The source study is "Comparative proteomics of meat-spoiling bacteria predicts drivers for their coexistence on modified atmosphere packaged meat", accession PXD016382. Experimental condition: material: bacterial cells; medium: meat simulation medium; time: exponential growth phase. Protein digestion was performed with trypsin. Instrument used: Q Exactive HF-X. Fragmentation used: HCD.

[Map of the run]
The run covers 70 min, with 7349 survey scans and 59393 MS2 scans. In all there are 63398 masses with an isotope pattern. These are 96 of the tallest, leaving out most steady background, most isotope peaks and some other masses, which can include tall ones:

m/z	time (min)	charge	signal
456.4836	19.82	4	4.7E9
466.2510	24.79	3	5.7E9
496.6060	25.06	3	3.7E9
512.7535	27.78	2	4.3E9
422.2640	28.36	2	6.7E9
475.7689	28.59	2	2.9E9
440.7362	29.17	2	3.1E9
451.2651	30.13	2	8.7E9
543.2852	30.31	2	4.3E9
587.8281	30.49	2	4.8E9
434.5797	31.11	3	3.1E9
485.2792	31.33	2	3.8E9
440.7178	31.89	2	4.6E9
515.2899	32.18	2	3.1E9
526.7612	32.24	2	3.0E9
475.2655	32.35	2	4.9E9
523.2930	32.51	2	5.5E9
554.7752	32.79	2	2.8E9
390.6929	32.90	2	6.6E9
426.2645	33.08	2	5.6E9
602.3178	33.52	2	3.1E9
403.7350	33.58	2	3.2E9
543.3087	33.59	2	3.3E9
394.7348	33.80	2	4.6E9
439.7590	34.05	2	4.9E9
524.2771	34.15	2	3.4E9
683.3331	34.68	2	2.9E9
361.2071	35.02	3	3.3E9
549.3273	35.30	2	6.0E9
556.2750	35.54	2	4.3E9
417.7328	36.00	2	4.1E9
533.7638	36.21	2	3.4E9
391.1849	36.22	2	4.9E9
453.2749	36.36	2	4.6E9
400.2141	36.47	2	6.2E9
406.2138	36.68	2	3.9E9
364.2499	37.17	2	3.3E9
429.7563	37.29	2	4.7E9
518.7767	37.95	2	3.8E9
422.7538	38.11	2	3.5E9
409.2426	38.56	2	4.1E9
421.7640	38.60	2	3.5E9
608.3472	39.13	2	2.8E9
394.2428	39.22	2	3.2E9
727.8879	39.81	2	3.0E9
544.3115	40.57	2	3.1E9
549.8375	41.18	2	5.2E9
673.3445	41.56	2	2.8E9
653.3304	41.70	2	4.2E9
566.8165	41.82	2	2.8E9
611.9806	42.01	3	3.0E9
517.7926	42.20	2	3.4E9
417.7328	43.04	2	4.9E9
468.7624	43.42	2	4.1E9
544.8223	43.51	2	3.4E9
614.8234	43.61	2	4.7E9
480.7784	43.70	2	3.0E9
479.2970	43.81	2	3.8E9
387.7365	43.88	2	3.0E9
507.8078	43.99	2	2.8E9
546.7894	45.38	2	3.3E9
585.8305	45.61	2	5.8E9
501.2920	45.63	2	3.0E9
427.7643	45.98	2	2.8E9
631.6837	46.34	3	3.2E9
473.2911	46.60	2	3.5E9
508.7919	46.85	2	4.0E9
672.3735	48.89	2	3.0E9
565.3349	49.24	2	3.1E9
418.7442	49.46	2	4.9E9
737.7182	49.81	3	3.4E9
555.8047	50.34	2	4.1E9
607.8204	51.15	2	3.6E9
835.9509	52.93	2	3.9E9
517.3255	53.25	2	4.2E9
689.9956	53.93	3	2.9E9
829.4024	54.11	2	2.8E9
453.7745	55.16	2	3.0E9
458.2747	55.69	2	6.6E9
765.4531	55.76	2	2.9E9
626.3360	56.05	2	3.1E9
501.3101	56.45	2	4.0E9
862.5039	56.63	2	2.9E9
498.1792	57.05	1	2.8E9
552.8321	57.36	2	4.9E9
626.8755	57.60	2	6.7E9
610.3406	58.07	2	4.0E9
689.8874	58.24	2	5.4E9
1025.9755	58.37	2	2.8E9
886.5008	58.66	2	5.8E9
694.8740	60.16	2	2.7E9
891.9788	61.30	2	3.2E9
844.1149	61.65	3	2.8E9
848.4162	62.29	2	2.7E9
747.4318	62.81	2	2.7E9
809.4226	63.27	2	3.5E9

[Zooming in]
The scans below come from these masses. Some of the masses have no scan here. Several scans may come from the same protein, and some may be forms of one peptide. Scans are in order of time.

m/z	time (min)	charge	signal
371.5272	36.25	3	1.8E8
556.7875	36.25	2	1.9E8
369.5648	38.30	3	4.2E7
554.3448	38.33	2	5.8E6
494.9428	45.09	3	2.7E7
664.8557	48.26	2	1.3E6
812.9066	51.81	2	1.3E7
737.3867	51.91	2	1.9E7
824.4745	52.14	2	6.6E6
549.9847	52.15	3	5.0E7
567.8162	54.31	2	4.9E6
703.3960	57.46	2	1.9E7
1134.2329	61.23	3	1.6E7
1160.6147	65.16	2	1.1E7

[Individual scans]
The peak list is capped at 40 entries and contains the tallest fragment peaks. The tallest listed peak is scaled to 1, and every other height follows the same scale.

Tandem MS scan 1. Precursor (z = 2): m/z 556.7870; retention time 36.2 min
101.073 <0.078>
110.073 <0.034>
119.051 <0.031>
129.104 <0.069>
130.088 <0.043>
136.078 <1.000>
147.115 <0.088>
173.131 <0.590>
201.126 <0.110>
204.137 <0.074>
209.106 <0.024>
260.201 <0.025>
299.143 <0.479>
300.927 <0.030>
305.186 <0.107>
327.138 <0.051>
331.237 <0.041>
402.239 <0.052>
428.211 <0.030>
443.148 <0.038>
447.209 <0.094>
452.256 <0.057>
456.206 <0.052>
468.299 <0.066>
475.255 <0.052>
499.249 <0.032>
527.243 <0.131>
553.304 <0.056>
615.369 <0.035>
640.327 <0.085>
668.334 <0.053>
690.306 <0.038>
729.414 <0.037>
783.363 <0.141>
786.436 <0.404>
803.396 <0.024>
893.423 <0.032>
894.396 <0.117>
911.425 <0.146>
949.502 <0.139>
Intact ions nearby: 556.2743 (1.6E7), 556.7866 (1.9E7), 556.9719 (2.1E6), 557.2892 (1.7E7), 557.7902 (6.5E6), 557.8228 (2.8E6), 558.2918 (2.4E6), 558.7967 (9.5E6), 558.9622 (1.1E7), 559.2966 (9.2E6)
What each peak is: 110.073 (immonium H); 129.104 (y1-H2O); 130.088 (y1-NH3); 136.078 (immonium Y); 147.115 (y1); 209.106 (internal HA); 260.201 (y2); 299.143 (a2); 327.138 (b2); 331.237 (y3); 456.206 (internal GNFH); 468.299 (y4); 475.255 (y8++); 615.369 (y5); 729.414 (y6); 786.436 (y7); 949.502 (y8)
Proposed peptide: YYGNFHALK
Conf.: confident
Lower-ranked matches: n/a
From: Glutamate transport ATP-binding protein (C122C_1643, A0ABP2BC05)
Another precursor seems to contribute: SLQDDTFTGK/2 at m/z 556.27, with 201.126 (b2); 204.137 (y2); 305.186 (y3); 452.256 (y4); 553.304 (y5); 668.334 (y6); 783.363 (y7); 911.425 (y8)

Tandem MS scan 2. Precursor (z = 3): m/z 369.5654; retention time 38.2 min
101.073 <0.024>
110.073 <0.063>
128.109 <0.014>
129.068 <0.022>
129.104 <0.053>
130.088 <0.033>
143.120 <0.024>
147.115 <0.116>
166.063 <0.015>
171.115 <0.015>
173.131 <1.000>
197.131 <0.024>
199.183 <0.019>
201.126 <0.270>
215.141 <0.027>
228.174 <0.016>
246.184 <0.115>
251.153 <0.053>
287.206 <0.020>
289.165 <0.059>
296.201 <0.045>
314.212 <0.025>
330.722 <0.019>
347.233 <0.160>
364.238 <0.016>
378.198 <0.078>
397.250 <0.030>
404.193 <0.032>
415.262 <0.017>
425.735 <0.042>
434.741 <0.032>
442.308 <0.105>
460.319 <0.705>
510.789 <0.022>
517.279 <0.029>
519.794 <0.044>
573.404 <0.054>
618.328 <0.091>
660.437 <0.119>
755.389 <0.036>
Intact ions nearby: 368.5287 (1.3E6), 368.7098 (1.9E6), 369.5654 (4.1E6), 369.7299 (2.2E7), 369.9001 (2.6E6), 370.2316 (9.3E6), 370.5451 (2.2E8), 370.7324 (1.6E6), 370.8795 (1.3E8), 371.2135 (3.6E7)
What each peak is: 110.073 (immonium H); 129.104 (y1-H2O); 130.088 (y1-NH3); 147.115 (y1); 199.183 (a2); 364.238 (b3)
Proposed peptide: IIHLGQIANK
Conf.: tentative
Lower-ranked matches: n/a
From: Mevalonate kinase (mvk, A0A9Q3SWJ4), if the peptide is right

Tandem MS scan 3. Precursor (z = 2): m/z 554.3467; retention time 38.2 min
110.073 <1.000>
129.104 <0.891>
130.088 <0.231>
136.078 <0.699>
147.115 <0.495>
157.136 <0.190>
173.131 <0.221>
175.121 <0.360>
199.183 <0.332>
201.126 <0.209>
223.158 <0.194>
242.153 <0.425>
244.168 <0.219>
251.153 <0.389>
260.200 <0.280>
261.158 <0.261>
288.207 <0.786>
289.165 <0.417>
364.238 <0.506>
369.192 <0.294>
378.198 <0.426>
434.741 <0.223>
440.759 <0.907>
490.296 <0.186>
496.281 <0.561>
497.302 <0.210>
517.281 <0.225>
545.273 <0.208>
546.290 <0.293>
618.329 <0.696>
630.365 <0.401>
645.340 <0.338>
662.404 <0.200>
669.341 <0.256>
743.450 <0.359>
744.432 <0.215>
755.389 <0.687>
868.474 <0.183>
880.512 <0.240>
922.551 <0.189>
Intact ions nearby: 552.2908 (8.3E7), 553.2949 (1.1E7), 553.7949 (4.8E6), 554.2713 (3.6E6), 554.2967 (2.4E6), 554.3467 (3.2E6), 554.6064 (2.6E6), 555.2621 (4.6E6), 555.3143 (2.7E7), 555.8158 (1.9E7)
What each peak is: 110.073 (immonium H); 129.104 (y1-H2O); 130.088 (y1-NH3); 147.115 (y1); 199.183 (a2); 261.158 (y2); 364.238 (b3); 440.759 (y8++); 497.302 (y9++); 630.365 (y6); 662.404 (b6); 743.450 (y7); 880.512 (y8)
Proposed peptide: IIHLGQIANK via the M+1 peak
Conf.: confident
Lower-ranked matches: n/a
From: Mevalonate kinase (mvk, A0A9Q3SWJ4)

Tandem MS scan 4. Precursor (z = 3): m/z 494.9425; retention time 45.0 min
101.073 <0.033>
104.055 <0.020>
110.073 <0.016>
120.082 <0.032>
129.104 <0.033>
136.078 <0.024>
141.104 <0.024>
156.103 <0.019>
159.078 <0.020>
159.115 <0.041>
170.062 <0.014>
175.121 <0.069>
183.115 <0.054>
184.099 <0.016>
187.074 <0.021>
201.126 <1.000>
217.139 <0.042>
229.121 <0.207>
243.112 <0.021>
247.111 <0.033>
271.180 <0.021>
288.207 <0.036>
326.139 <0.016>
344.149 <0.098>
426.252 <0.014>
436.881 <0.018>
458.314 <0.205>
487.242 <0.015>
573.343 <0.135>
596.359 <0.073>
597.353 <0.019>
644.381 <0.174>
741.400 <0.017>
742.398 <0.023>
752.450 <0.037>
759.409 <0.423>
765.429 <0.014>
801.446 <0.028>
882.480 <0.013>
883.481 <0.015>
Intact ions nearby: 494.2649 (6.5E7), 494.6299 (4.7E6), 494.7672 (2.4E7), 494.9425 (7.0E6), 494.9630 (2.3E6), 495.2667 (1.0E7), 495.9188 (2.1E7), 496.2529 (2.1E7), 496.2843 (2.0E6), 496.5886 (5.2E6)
What each peak is: 104.055 (immonium M); 110.073 (immonium H); 129.104 (y1-H2O); 201.126 (y2-NH3); 217.139 (a2); 426.252 (y4); 487.242 (b4); 596.359 (y6); 752.450 (y8)
Proposed peptide: MINQMIGVGIAHAK
Conf.: fairly confident
Lower-ranked matches: n/a
From: Mevalonate kinase (mvk, A0A9Q3SWJ4)

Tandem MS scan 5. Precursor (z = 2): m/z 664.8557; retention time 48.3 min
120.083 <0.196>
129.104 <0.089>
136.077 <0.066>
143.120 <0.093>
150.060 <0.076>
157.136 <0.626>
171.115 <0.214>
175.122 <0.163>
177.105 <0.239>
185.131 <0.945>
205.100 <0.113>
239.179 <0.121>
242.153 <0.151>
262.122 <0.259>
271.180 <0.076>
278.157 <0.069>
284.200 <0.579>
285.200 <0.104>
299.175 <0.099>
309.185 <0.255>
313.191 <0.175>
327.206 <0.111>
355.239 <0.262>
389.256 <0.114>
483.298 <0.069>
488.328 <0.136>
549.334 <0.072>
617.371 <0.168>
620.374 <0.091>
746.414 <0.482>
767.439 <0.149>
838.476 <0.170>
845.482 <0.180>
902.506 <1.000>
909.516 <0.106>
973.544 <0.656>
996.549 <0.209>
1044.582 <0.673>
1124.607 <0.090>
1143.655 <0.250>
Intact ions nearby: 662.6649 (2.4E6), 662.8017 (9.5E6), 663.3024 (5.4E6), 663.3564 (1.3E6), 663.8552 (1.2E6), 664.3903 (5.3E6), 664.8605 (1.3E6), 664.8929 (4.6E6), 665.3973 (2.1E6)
What each peak is: 120.083 (immonium F); 129.104 (y1-H2O); 177.105 (a2); 205.100 (b2); 262.122 (b3); 549.334 (y5); 620.374 (y6); 767.439 (y7); 838.476 (y8); 909.516 (y9); 996.549 (y10); 1124.607 (y12)
Proposed peptide: GFGASAAFATSITK
Conf.: confident
Lower-ranked matches: n/a
From: Mevalonate kinase (mvk, A0A9Q3SWJ4)
Another precursor seems to contribute: AIVAAGVEEVTIR/2 at m/z 664.39, with 175.122 (y1); 185.131 (b2); 284.200 (b3); 355.239 (b4); 389.256 (y3); 483.298 (b6); 488.328 (y4); 617.371 (y5); 746.414 (y6); 845.482 (y7); 902.506 (y8); 973.544 (y9); 1044.582 (y10); 1143.655 (y11)

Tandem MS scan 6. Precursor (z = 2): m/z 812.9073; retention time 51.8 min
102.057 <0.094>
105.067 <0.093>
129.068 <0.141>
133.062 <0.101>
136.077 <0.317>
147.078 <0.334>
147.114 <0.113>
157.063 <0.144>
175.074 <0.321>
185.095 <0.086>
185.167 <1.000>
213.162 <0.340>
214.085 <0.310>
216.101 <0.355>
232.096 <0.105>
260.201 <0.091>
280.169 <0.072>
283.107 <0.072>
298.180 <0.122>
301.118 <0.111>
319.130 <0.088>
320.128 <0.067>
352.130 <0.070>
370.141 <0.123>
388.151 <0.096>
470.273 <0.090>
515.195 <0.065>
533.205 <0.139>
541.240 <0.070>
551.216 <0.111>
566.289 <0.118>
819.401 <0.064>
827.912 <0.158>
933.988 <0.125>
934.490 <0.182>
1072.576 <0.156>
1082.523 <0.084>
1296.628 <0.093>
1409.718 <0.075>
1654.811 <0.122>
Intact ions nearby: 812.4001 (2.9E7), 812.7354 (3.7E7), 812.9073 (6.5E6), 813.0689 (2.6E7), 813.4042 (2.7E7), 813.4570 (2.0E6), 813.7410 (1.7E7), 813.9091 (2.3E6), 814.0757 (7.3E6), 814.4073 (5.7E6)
What each peak is: 102.057 (immonium E); 136.077 (immonium Y); 147.114 (y1); 216.101 (b2); 1082.523 (y8); 1296.628 (y10); 1409.718 (y11)
Proposed peptide: SQLDVDYELTWQK
Conf.: fairly confident
Lower-ranked matches: n/a
From: Mevalonate kinase (mvk, A0A9Q3SWJ4)

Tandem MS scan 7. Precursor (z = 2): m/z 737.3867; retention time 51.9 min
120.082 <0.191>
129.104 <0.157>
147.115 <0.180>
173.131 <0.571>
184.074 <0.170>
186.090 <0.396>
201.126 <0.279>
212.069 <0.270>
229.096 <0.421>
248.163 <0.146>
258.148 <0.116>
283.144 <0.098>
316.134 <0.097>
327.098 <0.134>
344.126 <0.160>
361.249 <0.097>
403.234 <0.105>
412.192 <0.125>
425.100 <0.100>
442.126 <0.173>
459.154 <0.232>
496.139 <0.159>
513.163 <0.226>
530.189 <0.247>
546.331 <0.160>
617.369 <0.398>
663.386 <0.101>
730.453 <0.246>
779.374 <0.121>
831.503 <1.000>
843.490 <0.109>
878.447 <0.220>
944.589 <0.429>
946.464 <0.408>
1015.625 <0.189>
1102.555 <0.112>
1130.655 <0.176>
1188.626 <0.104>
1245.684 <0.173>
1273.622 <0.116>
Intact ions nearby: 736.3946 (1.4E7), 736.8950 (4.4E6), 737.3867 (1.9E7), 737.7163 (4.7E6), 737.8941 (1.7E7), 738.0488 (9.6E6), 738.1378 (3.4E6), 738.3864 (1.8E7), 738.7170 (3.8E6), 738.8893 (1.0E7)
What each peak is: 129.104 (y1-H2O); 147.115 (y1); 186.090 (internal AN); 212.069 (b2-NH3); 229.096 (b2); 248.163 (y2); 327.098 (b3-NH3); 344.126 (b3); 361.249 (y3); 442.126 (b4-NH3); 459.154 (b4); 513.163 (b5-NH3); 530.189 (b5); 546.331 (y5); 617.369 (y6); 730.453 (y7); 831.503 (y8); 944.589 (y9); 1015.625 (y10); 1130.655 (y11); 1245.684 (y12)
Proposed peptide: NNDDAITIANALTK
Conf.: fairly confident
Lower-ranked matches: n/a
From: Mevalonate kinase (mvk, A0A9Q3SWJ4)
Another precursor seems to contribute: SLGNGVDPMDVIEK/2 at m/z 737.37, with 201.126 (b2); 258.148 (b3); 946.464 (y8); 1102.555 (y10); 1273.622 (y12)

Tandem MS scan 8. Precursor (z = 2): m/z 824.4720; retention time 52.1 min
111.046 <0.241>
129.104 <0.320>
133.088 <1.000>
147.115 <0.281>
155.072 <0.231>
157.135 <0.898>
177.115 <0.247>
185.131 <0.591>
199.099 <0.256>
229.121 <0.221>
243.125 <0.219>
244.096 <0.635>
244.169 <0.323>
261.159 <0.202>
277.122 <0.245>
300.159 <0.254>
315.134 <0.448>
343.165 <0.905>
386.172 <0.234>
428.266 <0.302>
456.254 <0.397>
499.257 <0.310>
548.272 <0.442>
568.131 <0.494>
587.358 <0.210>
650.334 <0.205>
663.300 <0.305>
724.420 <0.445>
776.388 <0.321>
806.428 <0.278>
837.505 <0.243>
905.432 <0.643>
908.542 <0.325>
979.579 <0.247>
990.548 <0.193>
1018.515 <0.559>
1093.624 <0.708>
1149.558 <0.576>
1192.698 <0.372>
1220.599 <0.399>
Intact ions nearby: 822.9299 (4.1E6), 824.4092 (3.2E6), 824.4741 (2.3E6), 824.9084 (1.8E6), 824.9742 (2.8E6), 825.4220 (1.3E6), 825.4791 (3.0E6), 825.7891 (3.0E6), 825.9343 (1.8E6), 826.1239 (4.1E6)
What each peak is: 129.104 (y1-H2O); 147.115 (y1); 229.121 (b2); 343.165 (b3); 456.254 (b4); 587.358 (y7); 724.420 (y8); 837.505 (y9); 908.542 (y10); 979.579 (y11); 1093.624 (y12); 1192.698 (y13)
Proposed peptide: LDNLVNAAIHAGALGAK
Conf.: confident
Lower-ranked matches: n/a
From: Mevalonate kinase (mvk, A0A9Q3SWJ4)

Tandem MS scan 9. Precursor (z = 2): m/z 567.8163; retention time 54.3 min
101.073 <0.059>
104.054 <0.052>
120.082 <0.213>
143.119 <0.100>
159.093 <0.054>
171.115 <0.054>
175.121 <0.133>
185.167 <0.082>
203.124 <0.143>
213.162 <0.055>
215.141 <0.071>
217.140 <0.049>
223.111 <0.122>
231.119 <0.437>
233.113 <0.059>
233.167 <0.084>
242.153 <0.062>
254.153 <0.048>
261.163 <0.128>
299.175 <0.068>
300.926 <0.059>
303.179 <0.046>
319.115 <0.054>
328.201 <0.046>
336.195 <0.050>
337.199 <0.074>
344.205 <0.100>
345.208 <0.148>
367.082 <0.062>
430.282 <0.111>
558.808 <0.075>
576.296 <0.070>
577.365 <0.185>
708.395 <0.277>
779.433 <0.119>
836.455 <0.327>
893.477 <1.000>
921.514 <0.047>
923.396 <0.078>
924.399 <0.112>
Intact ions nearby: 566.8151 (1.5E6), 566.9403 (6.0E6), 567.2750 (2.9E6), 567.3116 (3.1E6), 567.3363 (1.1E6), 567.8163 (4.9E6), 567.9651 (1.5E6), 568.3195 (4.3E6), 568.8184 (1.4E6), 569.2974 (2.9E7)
What each peak is: 101.073 (a2); 104.054 (immonium M); 120.082 (immonium F); 143.119 (internal GI-CO); 171.115 (internal GI); 175.121 (y1); 242.153 (b3); 299.175 (b4); 430.282 (y4); 558.808 (parent-H2O++); 708.395 (y6); 779.433 (y7); 836.455 (y8); 893.477 (y9)
Proposed peptide: AGIGGAMFALAR
Conf.: confident
Lower-ranked matches: n/a
From: Mevalonate kinase (mvk, A0A9Q3SWJ4)

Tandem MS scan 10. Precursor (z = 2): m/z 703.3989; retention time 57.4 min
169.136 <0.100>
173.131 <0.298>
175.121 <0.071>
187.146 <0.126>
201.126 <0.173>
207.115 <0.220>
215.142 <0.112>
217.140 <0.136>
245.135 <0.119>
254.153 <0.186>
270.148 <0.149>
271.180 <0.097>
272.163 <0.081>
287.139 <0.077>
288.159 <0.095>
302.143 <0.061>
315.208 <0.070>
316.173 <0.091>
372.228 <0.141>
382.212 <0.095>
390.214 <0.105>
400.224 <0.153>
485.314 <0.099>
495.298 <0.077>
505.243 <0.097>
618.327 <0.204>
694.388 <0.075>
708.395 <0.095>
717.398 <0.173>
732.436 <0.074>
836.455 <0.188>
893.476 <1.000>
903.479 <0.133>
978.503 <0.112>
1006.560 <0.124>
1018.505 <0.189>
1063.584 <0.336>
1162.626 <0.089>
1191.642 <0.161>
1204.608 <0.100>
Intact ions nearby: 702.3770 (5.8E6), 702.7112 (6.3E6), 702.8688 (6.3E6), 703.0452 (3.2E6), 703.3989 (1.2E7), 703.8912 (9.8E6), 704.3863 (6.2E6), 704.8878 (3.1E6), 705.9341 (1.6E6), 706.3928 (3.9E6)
Against scan 9, this peptide measures about 271.17 Da heavier. Recurring here: that scan's y1, y6, y8 and y9.
What each peak is: 175.121 (y1); 187.146 (a2); 215.142 (b2); 254.153 (b3-H2O); 272.163 (b3); 287.139 (internal TGAG); 372.228 (a5); 382.212 (b5-H2O); 400.224 (b5); 495.298 (b6-H2O); 694.388 (parent-H2O++); 708.395 (y6); 836.455 (y8); 893.476 (y9); 1006.560 (y10); 1063.584 (y11); 1191.642 (y13)
Proposed peptide: LTGAGIGGAMFALAR
Conf.: fairly confident
Lower-ranked matches: n/a
From: Mevalonate kinase (mvk, A0A9Q3SWJ4)
Another precursor seems to contribute: SLSVDWVLDASGR/2 at m/z 702.87, with 201.126 (b2); 288.159 (b3); 390.214 (y4); 505.243 (y5); 618.327 (y6); 717.398 (y7); 903.479 (y8); 1018.505 (y9); 1204.608 (y11)

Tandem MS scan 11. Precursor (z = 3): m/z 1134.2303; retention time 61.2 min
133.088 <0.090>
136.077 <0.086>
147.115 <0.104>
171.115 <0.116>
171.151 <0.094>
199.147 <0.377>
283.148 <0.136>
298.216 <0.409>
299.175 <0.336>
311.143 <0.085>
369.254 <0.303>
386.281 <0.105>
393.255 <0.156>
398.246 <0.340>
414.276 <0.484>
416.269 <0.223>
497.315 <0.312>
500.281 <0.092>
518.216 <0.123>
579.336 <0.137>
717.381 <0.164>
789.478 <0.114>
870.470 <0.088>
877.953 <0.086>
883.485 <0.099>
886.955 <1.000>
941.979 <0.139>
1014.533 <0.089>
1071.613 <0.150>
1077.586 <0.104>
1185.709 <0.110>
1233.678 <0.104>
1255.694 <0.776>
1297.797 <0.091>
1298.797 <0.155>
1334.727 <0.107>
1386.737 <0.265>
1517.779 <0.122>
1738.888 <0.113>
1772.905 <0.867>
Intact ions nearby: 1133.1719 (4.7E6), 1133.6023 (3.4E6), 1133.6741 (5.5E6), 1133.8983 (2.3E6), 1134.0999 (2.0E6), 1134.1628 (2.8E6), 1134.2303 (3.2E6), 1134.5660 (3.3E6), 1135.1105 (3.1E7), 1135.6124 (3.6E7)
What each peak is: 136.077 (immonium Y); 147.115 (y1); 283.148 (a2); 311.143 (b2); 393.255 (y3); 579.336 (y4); 789.478 (y6); 1077.586 (y9); 1233.678 (y11); 1334.727 (y12)
Proposed peptide: YFTDIEETISHGSASGLDAATVGSSNPIWFVK via the M+1 peak
Conf.: fairly confident
Lower-ranked matches: n/a
From: Mevalonate kinase (mvk, A0A9Q3SWJ4)

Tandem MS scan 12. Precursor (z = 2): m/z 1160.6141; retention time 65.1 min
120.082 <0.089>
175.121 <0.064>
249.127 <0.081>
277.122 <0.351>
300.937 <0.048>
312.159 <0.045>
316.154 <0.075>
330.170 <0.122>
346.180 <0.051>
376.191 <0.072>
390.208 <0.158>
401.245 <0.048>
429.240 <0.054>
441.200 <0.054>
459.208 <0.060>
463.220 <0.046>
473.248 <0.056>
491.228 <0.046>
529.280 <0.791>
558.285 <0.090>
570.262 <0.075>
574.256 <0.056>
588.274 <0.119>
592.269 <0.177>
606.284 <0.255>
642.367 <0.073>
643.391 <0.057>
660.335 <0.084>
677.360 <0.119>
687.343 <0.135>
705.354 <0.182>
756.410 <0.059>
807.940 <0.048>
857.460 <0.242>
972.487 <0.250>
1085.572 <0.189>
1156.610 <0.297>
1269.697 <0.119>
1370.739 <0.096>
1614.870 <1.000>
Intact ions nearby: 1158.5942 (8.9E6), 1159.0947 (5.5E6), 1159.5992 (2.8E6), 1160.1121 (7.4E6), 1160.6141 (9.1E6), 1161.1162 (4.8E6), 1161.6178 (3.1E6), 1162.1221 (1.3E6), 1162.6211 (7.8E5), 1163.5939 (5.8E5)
What each peak is: 120.082 (immonium F); 175.121 (y1); 249.127 (a2); 277.122 (b2); 312.159 (internal DVP); 316.154 (internal TDV); 330.170 (internal LTD); 346.180 (internal PFT); 390.208 (b3); 429.240 (internal LTDV); 473.248 (b4-H2O); 529.280 (y4); 588.274 (b5-H2O); 606.284 (b5); 642.367 (y5); 643.391 (internal PFTLAI); 677.360 (y12-NH3++); 687.343 (b6-H2O); 705.354 (b6); 756.410 (y6); 807.940 (y14++); 857.460 (y7); 972.487 (y8); 1085.572 (y9); 1156.610 (y10); 1269.697 (y11); 1370.739 (y12); 1614.870 (y14)
Proposed peptide: FELTDVPFTLAIDTNIPQER via the M+1 peak
Conf.: confident
Lower-ranked matches: n/a
From: Mevalonate kinase (mvk, A0A9Q3SWJ4)

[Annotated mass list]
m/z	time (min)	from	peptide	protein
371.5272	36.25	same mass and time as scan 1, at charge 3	YYGNFHALK	Glutamate transport ATP-binding protein (A0ABP2BC05)
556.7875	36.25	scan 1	YYGNFHALK	Glutamate transport ATP-binding protein (A0ABP2BC05)
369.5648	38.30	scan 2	IIHLGQIANK (uncertain)	mvk, if the peptide is right
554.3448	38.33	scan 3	IIHLGQIANK via the M+1 peak	mvk
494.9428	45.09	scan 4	MINQMIGVGIAHAK	mvk
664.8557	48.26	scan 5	GFGASAAFATSITK	mvk
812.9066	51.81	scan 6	SQLDVDYELTWQK	mvk
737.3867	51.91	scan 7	NNDDAITIANALTK	mvk
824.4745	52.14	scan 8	LDNLVNAAIHAGALGAK	mvk
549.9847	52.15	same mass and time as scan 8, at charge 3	LDNLVNAAIHAGALGAK	mvk
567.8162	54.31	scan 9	AGIGGAMFALAR	mvk
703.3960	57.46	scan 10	LTGAGIGGAMFALAR	mvk
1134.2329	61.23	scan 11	YFTDIEETISHGSASGLDAATVGSSNPIWFVK via the M+1 peak	mvk
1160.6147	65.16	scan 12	FELTDVPFTLAIDTNIPQER via the M+1 peak	mvk

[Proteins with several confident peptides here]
- Scans 3, 4, 5, 6, 7, 8, 9, 10, 11 and 12: 10 peptides of Mevalonate kinase (mvk, A0A9Q3SWJ4). These scans cover residues 1-14, 82-115, 132-163, 198-220 and 254-299 of its 310 residues. Scan 2 may belong here too.